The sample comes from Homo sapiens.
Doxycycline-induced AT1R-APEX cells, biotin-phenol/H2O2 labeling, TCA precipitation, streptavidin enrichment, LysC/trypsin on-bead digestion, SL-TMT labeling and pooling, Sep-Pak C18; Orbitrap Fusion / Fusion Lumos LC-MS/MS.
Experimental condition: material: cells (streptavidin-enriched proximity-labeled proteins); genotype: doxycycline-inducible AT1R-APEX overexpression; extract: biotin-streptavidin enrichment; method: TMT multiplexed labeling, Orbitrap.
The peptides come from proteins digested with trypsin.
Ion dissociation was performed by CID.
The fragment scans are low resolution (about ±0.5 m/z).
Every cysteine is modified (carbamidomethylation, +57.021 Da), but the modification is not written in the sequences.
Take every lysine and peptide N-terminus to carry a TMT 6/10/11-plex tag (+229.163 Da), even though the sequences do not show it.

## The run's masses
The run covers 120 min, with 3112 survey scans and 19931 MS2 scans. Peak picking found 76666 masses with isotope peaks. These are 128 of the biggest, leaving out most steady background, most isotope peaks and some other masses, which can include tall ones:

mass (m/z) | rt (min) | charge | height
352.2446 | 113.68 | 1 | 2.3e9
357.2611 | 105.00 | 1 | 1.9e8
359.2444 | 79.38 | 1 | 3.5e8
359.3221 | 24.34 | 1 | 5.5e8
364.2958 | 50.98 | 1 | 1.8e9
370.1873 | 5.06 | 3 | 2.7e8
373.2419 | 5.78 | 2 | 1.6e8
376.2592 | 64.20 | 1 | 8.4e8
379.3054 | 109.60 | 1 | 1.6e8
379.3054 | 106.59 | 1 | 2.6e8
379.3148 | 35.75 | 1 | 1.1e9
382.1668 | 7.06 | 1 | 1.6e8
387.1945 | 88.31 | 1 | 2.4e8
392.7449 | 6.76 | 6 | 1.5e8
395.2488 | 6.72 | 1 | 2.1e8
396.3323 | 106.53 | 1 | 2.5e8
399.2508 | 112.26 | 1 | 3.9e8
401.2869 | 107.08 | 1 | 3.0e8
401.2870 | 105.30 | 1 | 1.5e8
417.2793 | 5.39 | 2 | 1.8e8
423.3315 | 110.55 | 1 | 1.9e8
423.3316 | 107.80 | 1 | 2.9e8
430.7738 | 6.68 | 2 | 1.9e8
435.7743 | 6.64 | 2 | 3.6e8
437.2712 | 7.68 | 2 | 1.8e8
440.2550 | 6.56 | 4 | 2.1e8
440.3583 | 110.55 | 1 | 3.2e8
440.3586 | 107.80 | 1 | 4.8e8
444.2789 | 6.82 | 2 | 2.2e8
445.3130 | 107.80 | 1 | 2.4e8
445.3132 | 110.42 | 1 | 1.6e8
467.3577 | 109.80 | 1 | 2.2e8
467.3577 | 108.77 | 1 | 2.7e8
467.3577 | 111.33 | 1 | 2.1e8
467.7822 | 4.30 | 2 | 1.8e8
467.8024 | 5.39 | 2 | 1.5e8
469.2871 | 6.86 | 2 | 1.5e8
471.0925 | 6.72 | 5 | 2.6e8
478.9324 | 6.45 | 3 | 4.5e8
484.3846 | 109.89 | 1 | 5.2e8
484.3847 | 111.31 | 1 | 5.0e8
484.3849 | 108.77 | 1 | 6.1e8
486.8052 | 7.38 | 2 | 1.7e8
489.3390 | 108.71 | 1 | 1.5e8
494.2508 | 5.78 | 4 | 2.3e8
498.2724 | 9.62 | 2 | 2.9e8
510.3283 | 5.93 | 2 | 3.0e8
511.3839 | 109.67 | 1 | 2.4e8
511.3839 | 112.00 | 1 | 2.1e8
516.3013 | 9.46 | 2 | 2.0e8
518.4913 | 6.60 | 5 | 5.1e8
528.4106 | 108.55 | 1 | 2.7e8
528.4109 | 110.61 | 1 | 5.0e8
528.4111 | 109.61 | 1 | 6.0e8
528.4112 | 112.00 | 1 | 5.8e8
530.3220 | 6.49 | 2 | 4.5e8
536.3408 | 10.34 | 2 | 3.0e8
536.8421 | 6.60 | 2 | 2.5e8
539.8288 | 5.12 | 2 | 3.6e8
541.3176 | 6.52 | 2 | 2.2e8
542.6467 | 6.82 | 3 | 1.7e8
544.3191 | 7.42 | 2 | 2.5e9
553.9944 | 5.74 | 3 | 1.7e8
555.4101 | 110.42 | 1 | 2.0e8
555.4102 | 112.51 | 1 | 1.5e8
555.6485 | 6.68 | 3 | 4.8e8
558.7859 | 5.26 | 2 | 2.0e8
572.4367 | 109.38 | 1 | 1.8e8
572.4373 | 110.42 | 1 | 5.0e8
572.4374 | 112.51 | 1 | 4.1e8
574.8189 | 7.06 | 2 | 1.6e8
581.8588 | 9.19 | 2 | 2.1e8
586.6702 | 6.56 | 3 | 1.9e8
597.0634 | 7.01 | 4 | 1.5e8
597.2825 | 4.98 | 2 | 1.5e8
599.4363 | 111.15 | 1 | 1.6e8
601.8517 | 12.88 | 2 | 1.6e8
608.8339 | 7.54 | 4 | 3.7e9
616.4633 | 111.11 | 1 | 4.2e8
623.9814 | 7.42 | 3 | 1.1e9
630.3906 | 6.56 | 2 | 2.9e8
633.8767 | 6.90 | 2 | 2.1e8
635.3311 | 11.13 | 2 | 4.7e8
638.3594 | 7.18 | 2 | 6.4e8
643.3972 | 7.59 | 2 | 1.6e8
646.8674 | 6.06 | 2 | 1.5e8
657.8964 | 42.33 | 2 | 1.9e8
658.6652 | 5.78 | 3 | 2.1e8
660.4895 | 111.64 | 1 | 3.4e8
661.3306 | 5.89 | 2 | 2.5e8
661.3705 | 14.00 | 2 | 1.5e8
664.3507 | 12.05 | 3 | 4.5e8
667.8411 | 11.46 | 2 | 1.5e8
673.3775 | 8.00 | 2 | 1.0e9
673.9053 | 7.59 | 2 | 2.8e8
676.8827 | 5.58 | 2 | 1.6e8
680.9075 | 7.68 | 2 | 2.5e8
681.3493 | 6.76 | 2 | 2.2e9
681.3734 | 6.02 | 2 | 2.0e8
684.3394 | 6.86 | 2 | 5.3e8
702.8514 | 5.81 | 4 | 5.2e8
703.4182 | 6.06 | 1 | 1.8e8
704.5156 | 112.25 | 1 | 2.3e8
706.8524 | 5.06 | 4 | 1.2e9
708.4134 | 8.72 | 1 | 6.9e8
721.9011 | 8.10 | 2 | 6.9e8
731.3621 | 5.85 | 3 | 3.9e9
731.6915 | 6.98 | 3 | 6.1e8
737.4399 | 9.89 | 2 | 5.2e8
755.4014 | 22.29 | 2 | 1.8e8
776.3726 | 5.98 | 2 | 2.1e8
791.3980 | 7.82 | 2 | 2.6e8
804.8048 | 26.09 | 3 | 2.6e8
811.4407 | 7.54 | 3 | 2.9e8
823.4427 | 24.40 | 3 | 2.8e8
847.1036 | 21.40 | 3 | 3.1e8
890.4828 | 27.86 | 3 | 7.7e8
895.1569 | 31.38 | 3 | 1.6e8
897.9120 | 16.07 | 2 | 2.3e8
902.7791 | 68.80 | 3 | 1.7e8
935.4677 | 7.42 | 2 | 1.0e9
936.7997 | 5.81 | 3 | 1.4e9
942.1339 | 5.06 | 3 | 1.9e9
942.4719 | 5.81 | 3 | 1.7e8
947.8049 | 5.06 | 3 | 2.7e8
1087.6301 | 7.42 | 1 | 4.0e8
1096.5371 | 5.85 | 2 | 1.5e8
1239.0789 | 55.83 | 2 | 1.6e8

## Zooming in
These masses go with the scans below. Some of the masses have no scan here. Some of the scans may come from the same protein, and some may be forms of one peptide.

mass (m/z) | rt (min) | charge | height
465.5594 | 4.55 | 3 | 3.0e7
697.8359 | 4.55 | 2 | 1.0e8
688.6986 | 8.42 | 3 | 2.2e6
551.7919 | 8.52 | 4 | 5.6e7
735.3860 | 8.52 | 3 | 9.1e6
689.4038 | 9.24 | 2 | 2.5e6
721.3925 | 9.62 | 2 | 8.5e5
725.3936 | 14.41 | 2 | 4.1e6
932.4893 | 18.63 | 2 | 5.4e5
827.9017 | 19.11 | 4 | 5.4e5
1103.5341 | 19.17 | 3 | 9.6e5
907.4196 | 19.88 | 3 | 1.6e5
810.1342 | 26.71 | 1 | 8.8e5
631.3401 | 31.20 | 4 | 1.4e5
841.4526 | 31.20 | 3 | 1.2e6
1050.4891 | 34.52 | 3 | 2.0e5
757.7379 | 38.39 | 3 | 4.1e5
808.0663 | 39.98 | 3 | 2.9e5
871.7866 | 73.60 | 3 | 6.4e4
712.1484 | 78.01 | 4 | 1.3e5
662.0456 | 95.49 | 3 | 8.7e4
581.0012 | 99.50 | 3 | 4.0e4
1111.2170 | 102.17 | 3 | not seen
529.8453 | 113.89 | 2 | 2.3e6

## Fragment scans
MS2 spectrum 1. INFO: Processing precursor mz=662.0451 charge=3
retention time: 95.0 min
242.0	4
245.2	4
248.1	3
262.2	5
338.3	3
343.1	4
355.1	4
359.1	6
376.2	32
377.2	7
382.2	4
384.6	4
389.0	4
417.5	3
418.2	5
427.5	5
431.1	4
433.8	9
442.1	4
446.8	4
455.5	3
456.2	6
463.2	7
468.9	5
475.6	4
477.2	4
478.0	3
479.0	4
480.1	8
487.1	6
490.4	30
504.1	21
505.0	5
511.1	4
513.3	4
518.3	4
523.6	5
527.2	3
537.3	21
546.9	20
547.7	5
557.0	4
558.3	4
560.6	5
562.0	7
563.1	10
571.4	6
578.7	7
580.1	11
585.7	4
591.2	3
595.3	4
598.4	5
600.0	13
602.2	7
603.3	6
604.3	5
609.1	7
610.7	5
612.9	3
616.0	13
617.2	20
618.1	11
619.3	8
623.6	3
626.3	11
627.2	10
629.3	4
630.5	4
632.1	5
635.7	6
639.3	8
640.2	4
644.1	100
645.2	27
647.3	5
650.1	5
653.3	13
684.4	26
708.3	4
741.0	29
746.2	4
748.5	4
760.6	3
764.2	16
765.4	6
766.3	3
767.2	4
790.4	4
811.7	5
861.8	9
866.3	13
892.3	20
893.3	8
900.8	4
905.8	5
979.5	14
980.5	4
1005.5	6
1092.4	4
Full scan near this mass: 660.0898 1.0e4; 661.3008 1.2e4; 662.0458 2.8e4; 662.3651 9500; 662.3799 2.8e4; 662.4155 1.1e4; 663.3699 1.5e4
Sequence: FVYQVLIQFLQNSR, near certain, 99%
Ion assignments: 376.2 (y3+), 377.2 (y3+ isotope), 433.8 (b5++), 487.1 (y4-NH3+), 490.4 (b6++), 504.1 (y4+), 505.0 (y4+ isotope), 546.9 (b7++), 617.2 (y5+), 618.1 (y5+ isotope), 639.3 (b3+), 640.2 (b3+ isotope), 684.4 (b9++), 741.0 (b10++), 764.2 (y6+), 767.2 (b4+), 861.8 (b12++), 866.3 (b5+), 892.3 (y7+), 893.3 (y7+ isotope), 979.5 (b6+), 980.5 (b6+ isotope)

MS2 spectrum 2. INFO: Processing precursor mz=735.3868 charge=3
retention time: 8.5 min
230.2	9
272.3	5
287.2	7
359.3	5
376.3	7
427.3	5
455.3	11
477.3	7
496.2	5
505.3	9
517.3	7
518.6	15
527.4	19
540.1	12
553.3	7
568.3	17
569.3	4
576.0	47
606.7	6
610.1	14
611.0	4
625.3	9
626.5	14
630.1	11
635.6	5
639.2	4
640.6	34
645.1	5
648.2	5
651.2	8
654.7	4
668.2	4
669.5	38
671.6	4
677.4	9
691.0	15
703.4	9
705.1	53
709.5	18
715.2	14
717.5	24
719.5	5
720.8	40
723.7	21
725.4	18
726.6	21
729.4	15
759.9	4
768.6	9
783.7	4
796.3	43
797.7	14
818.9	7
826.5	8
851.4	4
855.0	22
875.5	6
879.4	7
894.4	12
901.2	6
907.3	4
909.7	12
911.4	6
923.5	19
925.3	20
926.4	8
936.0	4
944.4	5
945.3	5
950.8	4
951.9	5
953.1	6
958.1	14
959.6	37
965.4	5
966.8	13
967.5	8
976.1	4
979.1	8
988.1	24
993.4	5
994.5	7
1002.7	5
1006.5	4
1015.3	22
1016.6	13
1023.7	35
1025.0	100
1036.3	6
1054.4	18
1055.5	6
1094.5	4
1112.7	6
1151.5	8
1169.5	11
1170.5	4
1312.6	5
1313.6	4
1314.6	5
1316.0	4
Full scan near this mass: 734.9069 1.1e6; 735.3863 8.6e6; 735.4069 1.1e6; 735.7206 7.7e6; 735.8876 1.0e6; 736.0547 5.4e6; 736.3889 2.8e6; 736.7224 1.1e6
Sequence: GPALTPIRDEEWGGHSPR, near certain, 99%
Ion assignments: 272.3 (y2+), 287.2 (b1+), 359.3 (y3+), 455.3 (b3+), 496.2 (y4+), 518.6 (b8++ or y9-H2O++), 553.3 (y5+), 568.3 (b4+), 569.3 (b4+ isotope), 576.0 (b9++), 640.6 (b10++), 669.5 (b5+), 677.4 (b17+++), 705.1 (b11++), 729.4 (prec-H2O+++), 768.6 (y13++), 796.3 (y7+), 818.9 (y14++), 826.5 (b13++), 855.0 (b14++), 875.5 (y15++), 879.4 (b7+), 923.5 (b15++), 925.3 (y8+), 926.4 (y8+ isotope), 958.1 (b16-H2O++), 959.6 (y17++), 967.5 (b16++), 1015.3 (b17++), 1054.4 (y9+), 1055.5 (y9+ isotope), 1169.5 (y10+), 1170.5 (y10+ isotope)

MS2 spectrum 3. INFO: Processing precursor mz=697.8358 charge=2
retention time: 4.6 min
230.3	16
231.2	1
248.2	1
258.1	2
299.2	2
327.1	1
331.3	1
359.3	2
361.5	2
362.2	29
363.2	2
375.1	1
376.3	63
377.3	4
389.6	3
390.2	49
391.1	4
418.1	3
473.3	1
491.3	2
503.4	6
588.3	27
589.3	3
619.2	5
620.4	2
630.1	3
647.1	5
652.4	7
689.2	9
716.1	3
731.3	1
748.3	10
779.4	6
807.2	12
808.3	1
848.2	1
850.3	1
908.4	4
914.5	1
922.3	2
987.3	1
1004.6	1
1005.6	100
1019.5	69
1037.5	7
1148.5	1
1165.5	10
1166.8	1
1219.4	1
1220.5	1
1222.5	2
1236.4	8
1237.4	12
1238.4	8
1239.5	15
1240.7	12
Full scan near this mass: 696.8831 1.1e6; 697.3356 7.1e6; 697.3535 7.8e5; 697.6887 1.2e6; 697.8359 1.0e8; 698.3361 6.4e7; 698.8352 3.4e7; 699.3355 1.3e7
Sequence: CPCCPDK, near certain, 99%
Ion assignments: 359.3 (y1-NH3+), 362.2 (a1+), 376.3 (y1+), 377.3 (y1+ isotope), 390.2 (b1+), 391.1 (b1+ isotope), 503.4 (y6++), 588.3 (y3+), 589.3 (y3+ isotope), 619.2 (a3+), 647.1 (b3+), 689.2 (prec-H2O++), 748.3 (y4+), 779.4 (a4+), 807.2 (b4+), 808.3 (b4+ isotope), 908.4 (y5+), 1005.6 (y6+), 1019.5 (b6+)

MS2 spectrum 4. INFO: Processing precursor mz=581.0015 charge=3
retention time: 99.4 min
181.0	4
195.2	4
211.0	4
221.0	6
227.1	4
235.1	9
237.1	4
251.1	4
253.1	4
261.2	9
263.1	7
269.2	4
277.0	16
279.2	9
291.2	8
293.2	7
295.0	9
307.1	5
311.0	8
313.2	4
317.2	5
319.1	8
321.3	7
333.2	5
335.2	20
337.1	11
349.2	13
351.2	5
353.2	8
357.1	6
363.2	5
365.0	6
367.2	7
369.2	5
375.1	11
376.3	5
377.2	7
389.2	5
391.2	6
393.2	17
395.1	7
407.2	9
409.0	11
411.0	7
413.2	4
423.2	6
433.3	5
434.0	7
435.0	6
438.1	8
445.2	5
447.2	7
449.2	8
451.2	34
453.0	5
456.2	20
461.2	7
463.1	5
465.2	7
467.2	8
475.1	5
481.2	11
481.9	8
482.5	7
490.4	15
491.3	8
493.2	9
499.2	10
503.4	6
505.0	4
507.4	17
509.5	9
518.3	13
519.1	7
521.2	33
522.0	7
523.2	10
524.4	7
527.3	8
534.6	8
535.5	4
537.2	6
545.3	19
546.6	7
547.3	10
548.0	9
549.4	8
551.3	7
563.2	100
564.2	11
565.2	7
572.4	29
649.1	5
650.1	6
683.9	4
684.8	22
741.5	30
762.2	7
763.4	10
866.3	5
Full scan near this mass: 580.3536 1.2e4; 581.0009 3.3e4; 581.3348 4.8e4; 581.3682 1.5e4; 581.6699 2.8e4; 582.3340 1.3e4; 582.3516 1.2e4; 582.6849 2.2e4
Relative to scan 1, this peptide measures about 243.13 Da lighter. Recurring here: that scan's b6++, b7++ and b9++. Shifted by that mass: that scan's y4+ to 261.2 (y2+ here), y6+ to 521.2 (y4+ here).
Sequence: FVYQVLIQFLQN, toss-up, 60%
Ion assignments: 261.2 (y2+), 349.2 (a1+), 377.2 (b1+), 490.4 (b6++), 521.2 (y4+), 547.3 (b7++), 684.8 (b9++)

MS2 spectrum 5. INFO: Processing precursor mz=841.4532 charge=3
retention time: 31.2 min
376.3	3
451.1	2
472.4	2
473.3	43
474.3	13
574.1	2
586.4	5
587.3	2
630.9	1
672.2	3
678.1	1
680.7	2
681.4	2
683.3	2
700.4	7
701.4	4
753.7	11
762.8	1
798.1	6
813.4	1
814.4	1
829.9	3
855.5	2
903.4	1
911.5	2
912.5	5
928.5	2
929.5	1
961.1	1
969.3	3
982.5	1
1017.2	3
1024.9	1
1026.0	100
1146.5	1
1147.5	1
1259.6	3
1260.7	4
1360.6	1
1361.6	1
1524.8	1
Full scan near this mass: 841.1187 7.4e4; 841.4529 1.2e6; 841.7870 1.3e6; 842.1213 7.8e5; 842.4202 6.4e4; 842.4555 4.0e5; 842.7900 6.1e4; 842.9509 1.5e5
Sequence: EITQDTNDITYADLNLPK, near certain, 99%
Ion assignments: 376.3 (y1+), 473.3 (y2+), 474.3 (y2+ isotope), 586.4 (y3+), 587.3 (y3+ isotope), 700.4 (y4+), 701.4 (b4+), 753.7 (b11-H2O++ or b11-NH3++), 798.1 (b12++), 1026.0 (y16++), 1146.5 (b8+), 1259.6 (b9+), 1360.6 (b10+)

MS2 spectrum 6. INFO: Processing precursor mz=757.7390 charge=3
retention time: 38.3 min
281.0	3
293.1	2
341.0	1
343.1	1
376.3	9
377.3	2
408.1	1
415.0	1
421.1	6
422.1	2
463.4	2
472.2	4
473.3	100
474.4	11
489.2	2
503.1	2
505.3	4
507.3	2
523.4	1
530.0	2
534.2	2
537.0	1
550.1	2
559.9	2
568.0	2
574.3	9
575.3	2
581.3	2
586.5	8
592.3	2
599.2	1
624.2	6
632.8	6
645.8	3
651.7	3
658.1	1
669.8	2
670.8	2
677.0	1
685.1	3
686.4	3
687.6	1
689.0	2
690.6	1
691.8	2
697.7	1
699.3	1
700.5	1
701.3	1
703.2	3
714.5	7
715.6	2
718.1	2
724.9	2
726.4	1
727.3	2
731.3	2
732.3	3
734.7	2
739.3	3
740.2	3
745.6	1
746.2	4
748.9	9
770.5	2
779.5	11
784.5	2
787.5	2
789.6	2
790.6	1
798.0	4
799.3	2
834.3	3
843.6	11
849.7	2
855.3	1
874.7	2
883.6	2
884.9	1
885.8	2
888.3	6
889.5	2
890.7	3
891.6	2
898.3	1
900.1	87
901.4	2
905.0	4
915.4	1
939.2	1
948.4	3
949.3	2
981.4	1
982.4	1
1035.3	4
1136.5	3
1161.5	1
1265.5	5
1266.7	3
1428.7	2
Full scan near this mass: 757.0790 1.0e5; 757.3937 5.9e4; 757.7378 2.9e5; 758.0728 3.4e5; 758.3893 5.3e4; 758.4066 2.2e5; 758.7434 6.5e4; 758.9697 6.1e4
Sequence: LEEGMVFTEYEQIPK, near certain, 99%
Ion assignments: 376.3 (y1+), 377.3 (y1+ isotope), 472.2 (b2+), 473.3 (y2+), 474.4 (y2+ isotope), 586.5 (y3+), 714.5 (y4+), 715.6 (y4+ isotope), 779.5 (b11++), 789.6 (b5+), 790.6 (b5+ isotope), 843.6 (y5+ or b12++), 888.3 (b6+), 889.5 (b6+ isotope), 900.1 (b13++), 948.4 (b14++), 1136.5 (b8+), 1265.5 (b9+)

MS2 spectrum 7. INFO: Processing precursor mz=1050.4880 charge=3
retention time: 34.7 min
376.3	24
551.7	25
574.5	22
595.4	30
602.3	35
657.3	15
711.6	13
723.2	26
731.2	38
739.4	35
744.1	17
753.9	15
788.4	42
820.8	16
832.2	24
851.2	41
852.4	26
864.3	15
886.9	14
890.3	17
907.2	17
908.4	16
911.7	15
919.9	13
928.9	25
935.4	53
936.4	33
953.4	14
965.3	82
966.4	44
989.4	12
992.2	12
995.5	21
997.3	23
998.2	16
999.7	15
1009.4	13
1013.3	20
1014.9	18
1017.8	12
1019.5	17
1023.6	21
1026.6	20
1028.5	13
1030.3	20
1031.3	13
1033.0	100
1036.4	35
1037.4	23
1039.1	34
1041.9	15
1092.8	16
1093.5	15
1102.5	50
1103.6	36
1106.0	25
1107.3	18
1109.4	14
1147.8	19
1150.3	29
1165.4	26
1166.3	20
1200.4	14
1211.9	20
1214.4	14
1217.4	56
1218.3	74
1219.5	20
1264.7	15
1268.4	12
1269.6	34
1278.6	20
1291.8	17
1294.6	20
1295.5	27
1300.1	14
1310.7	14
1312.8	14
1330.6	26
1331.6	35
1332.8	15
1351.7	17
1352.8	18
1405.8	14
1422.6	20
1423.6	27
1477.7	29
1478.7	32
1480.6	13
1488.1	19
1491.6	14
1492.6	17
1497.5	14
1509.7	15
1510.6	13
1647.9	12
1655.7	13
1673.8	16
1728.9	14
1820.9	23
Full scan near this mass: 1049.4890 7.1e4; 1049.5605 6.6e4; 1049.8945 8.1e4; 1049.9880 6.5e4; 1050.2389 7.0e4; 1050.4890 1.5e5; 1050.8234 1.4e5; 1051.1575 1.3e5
Sequence: GWEEGFTEEGASYFIDHNQQTTAFR, near certain, 99%
Ion assignments: 595.4 (y5+), 602.3 (b3+), 723.2 (y6+), 731.2 (b4+), 739.4 (y12++), 788.4 (b5+), 820.8 (y13++), 851.2 (y7+), 852.4 (y7+ isotope), 864.3 (y14++), 928.9 (y16++), 935.4 (b6+), 936.4 (b6+ isotope), 965.3 (y8+), 966.4 (y8+ isotope), 1036.4 (b7+), 1037.4 (b7+ isotope), 1092.8 (b17++), 1102.5 (y9+), 1103.6 (y9+ isotope), 1150.3 (b18++), 1165.4 (b8+), 1166.3 (b8+ isotope), 1214.4 (b19++), 1217.4 (y10+), 1278.6 (b20++), 1294.6 (b9+), 1330.6 (y11+), 1351.7 (b10+), 1405.8 (b23-H2O++), 1422.6 (b11+), 1477.7 (y12+), 1478.7 (y12+ isotope), 1488.1 (b24++), 1509.7 (b12+), 1510.6 (b12+ isotope)

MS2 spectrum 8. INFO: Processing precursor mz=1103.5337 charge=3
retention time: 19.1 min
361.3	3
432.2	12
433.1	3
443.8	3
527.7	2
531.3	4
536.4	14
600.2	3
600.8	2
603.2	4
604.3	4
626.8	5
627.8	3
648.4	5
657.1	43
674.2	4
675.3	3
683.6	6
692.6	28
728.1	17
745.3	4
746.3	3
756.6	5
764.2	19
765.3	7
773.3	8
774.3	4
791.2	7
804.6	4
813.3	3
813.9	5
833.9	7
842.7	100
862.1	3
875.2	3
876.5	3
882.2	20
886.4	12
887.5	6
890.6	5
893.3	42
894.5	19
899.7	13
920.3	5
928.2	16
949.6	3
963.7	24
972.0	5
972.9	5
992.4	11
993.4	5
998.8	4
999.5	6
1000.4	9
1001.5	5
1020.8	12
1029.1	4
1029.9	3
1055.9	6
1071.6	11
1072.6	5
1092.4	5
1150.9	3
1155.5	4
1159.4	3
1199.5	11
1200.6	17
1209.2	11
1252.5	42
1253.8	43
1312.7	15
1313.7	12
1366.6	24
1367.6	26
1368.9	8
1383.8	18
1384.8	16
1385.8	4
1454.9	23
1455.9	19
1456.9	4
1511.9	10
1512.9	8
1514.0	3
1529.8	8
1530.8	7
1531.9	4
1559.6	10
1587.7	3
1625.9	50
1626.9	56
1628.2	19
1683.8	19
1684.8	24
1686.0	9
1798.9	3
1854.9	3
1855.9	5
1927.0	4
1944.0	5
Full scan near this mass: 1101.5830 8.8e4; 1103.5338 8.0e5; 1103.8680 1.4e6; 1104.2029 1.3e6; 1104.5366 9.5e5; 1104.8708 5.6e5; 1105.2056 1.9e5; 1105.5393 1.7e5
Sequence: SVDNQLNAQLAAGNPGYNPYVECQDSVR, near certain, 99%
Ion assignments: 361.3 (y3+), 531.3 (b3+), 536.4 (b8++), 604.3 (y5+), 626.8 (y10++), 657.1 (b10++), 692.6 (b11++), 728.1 (b12++), 764.2 (y6+), 765.3 (y6+ isotope), 773.3 (b5+), 774.3 (b5+ isotope), 804.6 (b14-H2O++), 842.7 (y14++), 862.1 (b15++), 876.5 (y7-NH3+), 886.4 (b6+), 887.5 (b6+ isotope), 893.3 (y7+), 894.5 (y7+ isotope), 899.7 (y15++), 928.2 (y16++), 963.7 (y17++), 972.0 (b17++), 992.4 (y8+), 993.4 (y8+ isotope), 1000.4 (b7+), 1001.5 (b7+ isotope), 1029.1 (b18++), 1071.6 (b8+), 1072.6 (b8+ isotope), 1155.5 (y9+), 1199.5 (b9+), 1252.5 (y10+), 1312.7 (b10+), 1313.7 (b10+ isotope), 1366.6 (y11+), 1383.8 (b11+), 1384.8 (b11+ isotope), 1454.9 (b12+), 1455.9 (b12+ isotope), 1511.9 (b13+), 1512.9 (b13+ isotope), 1529.8 (y12+), 1530.8 (y12+ isotope), 1625.9 (b14+), 1626.9 (b14+ isotope), 1683.8 (y14+), 1684.8 (y14+ isotope), 1854.9 (y16+)

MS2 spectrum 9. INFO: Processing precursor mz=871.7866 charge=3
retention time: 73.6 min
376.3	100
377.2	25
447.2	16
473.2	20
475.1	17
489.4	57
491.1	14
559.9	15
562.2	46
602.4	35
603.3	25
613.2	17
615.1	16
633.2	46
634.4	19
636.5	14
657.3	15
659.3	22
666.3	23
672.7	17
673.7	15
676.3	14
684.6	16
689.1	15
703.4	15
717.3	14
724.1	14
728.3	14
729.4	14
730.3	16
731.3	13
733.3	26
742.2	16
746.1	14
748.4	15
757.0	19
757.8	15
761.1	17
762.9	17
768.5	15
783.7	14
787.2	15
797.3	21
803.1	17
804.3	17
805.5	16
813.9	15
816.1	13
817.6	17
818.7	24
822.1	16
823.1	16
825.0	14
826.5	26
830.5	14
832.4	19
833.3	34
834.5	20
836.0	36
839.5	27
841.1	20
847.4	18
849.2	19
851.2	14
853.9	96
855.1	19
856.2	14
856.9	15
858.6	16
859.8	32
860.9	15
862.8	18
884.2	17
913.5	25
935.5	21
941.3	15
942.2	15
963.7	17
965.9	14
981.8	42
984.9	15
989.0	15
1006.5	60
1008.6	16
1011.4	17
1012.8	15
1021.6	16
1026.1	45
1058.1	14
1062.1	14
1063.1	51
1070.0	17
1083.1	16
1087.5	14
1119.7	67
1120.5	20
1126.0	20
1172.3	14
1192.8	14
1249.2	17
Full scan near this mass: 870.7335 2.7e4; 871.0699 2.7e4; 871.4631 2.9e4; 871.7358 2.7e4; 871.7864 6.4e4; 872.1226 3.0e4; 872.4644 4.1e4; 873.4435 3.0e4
Sequence: TASYEEEVETYFFEGLLK, likely, 70%; or YDSAPATDGSGTALGWTVAWK picked at isotope +1, long shot, 5%
Ion assignments (best match): 376.3 (y1+), 377.2 (y1+ isotope), 489.4 (y2+), 602.4 (y3+), 659.3 (y4+), 913.5 (b13++), 935.5 (y6+), 981.8 (y14++), 1006.5 (b15++), 1063.1 (y15++ or b16++), 1119.7 (b17++)

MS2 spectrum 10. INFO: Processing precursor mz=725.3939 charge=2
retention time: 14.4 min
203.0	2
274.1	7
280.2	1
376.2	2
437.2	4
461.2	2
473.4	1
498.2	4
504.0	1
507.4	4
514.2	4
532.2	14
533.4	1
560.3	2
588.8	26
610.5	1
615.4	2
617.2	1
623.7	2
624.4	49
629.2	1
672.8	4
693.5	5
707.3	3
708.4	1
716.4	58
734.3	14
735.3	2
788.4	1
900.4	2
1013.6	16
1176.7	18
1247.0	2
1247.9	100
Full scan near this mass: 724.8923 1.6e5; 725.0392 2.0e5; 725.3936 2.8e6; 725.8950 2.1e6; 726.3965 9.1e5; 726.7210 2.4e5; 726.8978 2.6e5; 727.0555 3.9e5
Sequence: AATSGVPSIYAPS, near certain, 99%
Ion assignments: 203.0 (y2+), 274.1 (y3+), 437.2 (y4+), 532.2 (a4+ or y5-H2O+), 560.3 (b4+), 734.3 (y7+), 735.3 (y7+ isotope), 900.4 (b8+), 1013.6 (b9+), 1176.7 (b10+), 1247.9 (b11+)

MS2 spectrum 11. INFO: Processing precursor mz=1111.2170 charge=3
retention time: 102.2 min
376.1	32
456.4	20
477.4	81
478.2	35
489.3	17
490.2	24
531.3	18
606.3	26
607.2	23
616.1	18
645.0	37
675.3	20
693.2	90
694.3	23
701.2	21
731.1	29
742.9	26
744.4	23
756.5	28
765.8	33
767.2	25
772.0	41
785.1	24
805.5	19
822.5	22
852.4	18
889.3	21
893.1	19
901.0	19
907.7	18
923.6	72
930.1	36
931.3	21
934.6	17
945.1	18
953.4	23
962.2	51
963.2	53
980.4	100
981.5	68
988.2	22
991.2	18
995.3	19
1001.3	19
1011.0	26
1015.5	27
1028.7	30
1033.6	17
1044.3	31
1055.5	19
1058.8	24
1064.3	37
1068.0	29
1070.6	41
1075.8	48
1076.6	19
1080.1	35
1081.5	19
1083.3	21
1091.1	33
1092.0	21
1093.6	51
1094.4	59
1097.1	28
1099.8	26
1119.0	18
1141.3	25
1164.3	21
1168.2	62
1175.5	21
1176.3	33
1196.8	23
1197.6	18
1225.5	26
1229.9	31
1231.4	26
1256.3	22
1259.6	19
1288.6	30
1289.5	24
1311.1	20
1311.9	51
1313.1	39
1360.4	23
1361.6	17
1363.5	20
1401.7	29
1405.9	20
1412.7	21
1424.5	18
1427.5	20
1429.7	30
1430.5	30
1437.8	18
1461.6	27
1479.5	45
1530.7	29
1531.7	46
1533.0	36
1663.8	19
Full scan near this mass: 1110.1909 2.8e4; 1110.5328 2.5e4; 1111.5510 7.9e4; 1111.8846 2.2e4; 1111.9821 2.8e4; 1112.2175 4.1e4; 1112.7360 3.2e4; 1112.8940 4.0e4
Sequence: LIDETQDMLLEMLEDMTTGTESETK, near certain, 99%
Ion assignments: 376.1 (y1+), 477.4 (y2+), 478.2 (y2+ isotope), 606.3 (y3+), 675.3 (y4-H2O+), 693.2 (y4+), 694.3 (y4+ isotope), 822.5 (y5+ or b12-H2O++), 923.6 (y6+), 980.4 (y7+), 981.5 (y7+ isotope), 1044.3 (b7+), 1075.8 (b16++), 1081.5 (y8+), 1175.5 (b8+), 1176.3 (b18++), 1288.6 (b9+), 1289.5 (b9+ isotope), 1311.1 (b21-H2O++), 1363.5 (b22++), 1401.7 (b10+), 1530.7 (b11+)

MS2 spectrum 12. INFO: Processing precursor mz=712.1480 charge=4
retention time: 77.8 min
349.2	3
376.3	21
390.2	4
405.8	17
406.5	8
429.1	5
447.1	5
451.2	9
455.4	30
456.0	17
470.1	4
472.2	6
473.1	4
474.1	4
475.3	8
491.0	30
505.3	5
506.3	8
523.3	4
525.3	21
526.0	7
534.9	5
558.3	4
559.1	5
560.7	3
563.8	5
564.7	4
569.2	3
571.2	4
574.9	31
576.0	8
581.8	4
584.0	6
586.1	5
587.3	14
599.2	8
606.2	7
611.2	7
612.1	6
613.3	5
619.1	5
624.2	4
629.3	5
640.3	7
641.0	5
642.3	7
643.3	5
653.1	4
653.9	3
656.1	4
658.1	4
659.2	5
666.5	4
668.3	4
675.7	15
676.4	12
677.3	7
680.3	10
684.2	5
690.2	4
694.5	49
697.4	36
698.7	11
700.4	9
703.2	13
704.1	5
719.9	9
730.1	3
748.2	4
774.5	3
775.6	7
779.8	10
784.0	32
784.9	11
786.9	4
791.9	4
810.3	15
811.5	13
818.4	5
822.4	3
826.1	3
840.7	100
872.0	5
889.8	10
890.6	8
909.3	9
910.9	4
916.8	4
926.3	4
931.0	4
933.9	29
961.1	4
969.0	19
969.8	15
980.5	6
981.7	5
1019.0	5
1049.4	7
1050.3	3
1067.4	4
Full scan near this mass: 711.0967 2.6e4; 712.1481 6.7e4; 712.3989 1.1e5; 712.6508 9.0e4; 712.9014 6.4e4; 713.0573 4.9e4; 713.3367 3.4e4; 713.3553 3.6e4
Sequence: ELPQLVASVIESESEILHHEK, near certain, 99%
Ion assignments: 376.3 (y1+), 491.0 (b7++), 505.3 (y2+), 642.3 (y3+), 680.3 (b4-NH3+), 697.4 (b4+), 719.9 (y10++), 784.0 (y11++), 810.3 (b5+), 840.7 (y12++), 933.9 (y14++)

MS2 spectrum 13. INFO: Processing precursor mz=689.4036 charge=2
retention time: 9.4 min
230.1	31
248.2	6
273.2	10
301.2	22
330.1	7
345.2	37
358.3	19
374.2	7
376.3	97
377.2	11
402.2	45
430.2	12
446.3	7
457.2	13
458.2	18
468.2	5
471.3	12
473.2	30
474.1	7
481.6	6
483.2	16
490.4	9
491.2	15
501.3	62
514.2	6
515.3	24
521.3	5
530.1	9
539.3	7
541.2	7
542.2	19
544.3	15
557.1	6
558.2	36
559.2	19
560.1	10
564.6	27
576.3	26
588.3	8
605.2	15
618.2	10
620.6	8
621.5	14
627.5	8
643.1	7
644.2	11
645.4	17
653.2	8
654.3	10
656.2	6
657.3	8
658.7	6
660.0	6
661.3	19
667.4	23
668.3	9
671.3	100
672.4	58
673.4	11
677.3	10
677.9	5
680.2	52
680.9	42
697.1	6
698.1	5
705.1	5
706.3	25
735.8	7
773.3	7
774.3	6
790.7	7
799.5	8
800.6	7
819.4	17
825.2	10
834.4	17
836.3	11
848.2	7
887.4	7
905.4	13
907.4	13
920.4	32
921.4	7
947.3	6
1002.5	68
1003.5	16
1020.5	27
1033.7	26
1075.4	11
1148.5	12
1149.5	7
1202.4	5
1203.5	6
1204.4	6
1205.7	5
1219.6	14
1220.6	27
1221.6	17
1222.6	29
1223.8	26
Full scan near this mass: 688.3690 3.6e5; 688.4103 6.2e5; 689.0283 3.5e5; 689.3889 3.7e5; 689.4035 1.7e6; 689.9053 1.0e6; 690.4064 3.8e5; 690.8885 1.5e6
Sequence: DITLTNDK, near certain, 99%
Ion assignments: 345.2 (b1+), 358.3 (y1-H2O+), 376.3 (y1+), 377.2 (y1+ isotope), 430.2 (a2+), 458.2 (b2+), 473.2 (y2-H2O+), 474.1 (y2-H2O+ isotope), 491.2 (y2+), 541.2 (b3-H2O+), 588.3 (y3-NH3+), 605.2 (y3+), 654.3 (b4-H2O+), 680.2 (prec-H2O++), 706.3 (y4+), 773.3 (b5+), 819.4 (y5+), 887.4 (b6+), 920.4 (y6+), 921.4 (y6+ isotope), 1002.5 (b7+), 1003.5 (b7+ isotope), 1033.7 (y7+)

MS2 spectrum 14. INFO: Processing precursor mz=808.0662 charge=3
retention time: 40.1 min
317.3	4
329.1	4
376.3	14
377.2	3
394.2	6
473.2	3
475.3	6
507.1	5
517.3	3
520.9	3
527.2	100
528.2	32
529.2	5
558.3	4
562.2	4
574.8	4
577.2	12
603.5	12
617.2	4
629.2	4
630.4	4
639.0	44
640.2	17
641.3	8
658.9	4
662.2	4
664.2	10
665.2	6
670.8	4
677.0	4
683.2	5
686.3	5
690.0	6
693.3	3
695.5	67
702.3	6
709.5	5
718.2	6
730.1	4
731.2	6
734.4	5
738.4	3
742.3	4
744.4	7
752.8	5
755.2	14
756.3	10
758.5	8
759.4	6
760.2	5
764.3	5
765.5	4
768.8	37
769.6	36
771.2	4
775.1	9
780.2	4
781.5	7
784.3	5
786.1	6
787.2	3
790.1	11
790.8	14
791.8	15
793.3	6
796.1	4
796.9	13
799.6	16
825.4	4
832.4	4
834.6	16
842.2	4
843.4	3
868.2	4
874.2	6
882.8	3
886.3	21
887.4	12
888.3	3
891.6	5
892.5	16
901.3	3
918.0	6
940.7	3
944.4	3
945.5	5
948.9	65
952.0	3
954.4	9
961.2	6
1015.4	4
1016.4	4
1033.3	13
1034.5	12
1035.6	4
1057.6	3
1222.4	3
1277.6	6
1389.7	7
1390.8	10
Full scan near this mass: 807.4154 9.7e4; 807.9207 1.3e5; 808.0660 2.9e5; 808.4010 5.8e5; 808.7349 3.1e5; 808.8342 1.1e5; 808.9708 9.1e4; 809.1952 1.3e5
Sequence: SPYSPAEEDALFMDLPTGPR, near certain, 99%
Ion assignments: 329.1 (y3+), 527.2 (y5+), 528.2 (y5+ isotope), 577.2 (b3+), 639.0 (b10++), 664.2 (b4+), 665.2 (b4+ isotope), 695.5 (b11++), 731.2 (y13++), 755.2 (y7+), 768.8 (b12++), 832.4 (b6+), 834.6 (b13++), 886.3 (y8+), 887.4 (y8+ isotope), 948.9 (b15++), 1033.3 (y9+), 1389.7 (b11+)

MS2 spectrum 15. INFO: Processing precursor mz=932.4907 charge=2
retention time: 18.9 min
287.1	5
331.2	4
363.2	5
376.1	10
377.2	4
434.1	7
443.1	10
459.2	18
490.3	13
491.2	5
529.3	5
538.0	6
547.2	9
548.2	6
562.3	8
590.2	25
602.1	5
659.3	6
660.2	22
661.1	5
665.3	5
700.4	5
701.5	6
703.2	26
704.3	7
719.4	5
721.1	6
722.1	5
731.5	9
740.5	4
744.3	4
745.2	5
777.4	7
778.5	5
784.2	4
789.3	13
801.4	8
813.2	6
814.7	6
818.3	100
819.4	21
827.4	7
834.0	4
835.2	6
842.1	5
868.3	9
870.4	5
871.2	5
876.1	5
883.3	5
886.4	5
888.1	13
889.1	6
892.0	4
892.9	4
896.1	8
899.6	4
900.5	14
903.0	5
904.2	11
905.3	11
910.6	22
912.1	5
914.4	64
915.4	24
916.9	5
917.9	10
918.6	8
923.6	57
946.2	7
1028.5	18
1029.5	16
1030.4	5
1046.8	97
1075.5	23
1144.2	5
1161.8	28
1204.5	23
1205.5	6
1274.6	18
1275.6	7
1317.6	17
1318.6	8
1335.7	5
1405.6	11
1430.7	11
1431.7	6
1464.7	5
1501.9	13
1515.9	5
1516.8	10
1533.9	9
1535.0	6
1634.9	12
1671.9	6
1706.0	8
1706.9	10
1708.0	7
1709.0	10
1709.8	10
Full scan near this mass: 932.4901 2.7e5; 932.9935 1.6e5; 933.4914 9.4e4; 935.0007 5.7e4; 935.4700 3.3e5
Sequence: TQMLDQEELLASTR, near certain, 99%
Ion assignments: 331.2 (b1+), 363.2 (y3+), 434.1 (y4+), 459.2 (b2+), 529.3 (y5-H2O+), 547.2 (y5+), 562.3 (a3+), 590.2 (b3+), 660.2 (y6+), 661.1 (y6+ isotope), 703.2 (b4+), 704.3 (b4+ isotope), 789.3 (y7+), 801.4 (b5-NH3+), 818.3 (b5+), 819.4 (b5+ isotope), 900.5 (y8-H2O+), 923.6 (prec-H2O++), 946.2 (b6+), 1028.5 (y9-H2O+), 1046.8 (y9+), 1075.5 (b7+), 1204.5 (b8+), 1205.5 (b8+ isotope), 1274.6 (y11+), 1275.6 (y11+ isotope), 1317.6 (b9+), 1318.6 (b9+ isotope), 1405.6 (y12+), 1430.7 (b10+), 1431.7 (b10+ isotope), 1501.9 (b11+), 1533.9 (y13+), 1535.0 (y13+ isotope)

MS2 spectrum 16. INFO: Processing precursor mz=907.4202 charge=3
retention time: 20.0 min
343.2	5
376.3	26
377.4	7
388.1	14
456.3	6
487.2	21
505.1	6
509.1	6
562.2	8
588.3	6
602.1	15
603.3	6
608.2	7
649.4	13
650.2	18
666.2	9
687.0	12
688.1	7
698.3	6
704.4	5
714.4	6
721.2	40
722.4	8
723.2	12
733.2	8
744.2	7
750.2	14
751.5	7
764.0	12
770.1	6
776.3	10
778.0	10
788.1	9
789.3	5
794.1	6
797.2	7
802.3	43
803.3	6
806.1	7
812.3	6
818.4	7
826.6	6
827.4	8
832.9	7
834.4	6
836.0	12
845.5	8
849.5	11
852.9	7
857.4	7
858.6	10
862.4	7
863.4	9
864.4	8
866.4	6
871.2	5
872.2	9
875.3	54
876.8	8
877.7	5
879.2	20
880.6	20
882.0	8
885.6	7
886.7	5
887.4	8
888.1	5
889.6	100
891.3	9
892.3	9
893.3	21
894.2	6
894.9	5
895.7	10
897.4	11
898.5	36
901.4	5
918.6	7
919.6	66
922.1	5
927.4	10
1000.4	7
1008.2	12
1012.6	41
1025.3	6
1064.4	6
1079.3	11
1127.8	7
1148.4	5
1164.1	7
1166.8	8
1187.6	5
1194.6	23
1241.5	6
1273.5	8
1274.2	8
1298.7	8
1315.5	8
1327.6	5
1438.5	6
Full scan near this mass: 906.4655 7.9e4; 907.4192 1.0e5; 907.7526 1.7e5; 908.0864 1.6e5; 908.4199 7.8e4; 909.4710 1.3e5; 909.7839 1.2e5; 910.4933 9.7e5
Sequence: MSAMAPTPPQGEVDADCMDVNVR, near certain, 99%
Ion assignments: 388.1 (y3+), 487.2 (y4+), 602.1 (y5+), 603.3 (y5+ isotope), 650.2 (b4+), 714.4 (b12++), 721.2 (b5+), 722.4 (b5+ isotope), 733.2 (y6+), 764.0 (b13++), 818.4 (b6+), 852.9 (y15++), 875.3 (y7-H2O+), 891.3 (a7+), 893.3 (y7+), 894.2 (y7+ isotope), 1000.4 (y18++), 1008.2 (y8+), 1079.3 (y9+), 1241.5 (b10+), 1273.5 (b22++), 1298.7 (b11+)

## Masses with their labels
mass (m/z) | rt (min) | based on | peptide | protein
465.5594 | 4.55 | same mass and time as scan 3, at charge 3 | CPCCPDK | LSR
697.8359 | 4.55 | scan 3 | CPCCPDK | LSR
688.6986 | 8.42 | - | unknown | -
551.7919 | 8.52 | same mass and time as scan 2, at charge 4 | GPALTPIRDEEWGGHSPR | LSR
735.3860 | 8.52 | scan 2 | GPALTPIRDEEWGGHSPR | LSR
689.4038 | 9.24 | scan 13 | DITLTNDK | KIF5B
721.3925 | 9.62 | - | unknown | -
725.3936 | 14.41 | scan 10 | AATSGVPSIYAPS | LSR
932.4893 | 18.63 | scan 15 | TQMLDQEELLASTR | KIF5B
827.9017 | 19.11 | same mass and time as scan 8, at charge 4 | SVDNQLNAQLAAGNPGYNPYVECQDSVR | LSR
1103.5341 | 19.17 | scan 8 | SVDNQLNAQLAAGNPGYNPYVECQDSVR | LSR
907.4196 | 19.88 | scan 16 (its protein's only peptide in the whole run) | MSAMAPTPPQGEVDADCMDVNVR | NOTCH1 (rests on one peptide)
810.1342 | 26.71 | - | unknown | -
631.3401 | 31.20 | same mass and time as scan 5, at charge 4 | EITQDTNDITYADLNLPK | SIRPA
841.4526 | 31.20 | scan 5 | EITQDTNDITYADLNLPK | SIRPA
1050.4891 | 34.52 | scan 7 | GWEEGFTEEGASYFIDHNQQTTAFR | PLEKHA7
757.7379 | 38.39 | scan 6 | LEEGMVFTEYEQIPK | PTPN14
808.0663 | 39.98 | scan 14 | SPYSPAEEDALFMDLPTGPR | PLEKHA7
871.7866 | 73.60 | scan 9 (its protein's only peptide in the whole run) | TASYEEEVETYFFEGLLK (uncertain) | UTP20, if the peptide is right (rests on one peptide)
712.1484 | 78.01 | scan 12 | ELPQLVASVIESESEILHHEK | UBR4
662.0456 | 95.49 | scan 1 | FVYQVLIQFLQNSR | PTPN14
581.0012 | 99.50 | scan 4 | FVYQVLIQFLQN (uncertain) | PTPN14, if the peptide is right
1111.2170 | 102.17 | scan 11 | LIDETQDMLLEMLEDMTTGTESETK | UBR4
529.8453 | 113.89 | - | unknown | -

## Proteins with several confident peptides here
- Scans 1 and 6: 2 peptides of Tyrosine-protein phosphatase non-receptor type 14 (PTPN14, Q15678). These scans cover residues 904-918 and 1172-1185 of its 1187 residues. Scan 4 may belong here too.
- Scans 2, 3, 8 and 10: 4 peptides of Lipolysis-stimulated lipoprotein receptor (LSR, Q86X29). These scans cover residues 144-171, 295-301, 314-326 and 449-466 of its 649 residues.
- Scans 7 and 14: 2 peptides of Pleckstrin homology domain-containing family A member 7 (PLEKHA7, Q6IQ23). These scans cover residues 59-83 and 363-382 of its 1121 residues.
- Scans 11 and 12: 2 peptides of E3 ubiquitin-protein ligase UBR4 (UBR4, Q5T4S7). These scans cover residues 48-68 and 4283-4307 of its 5183 residues.
- Scans 13 and 15: 2 peptides of Kinesin-1 heavy chain (KIF5B, P33176). These scans cover residues 395-402 and 451-464 of its 963 residues.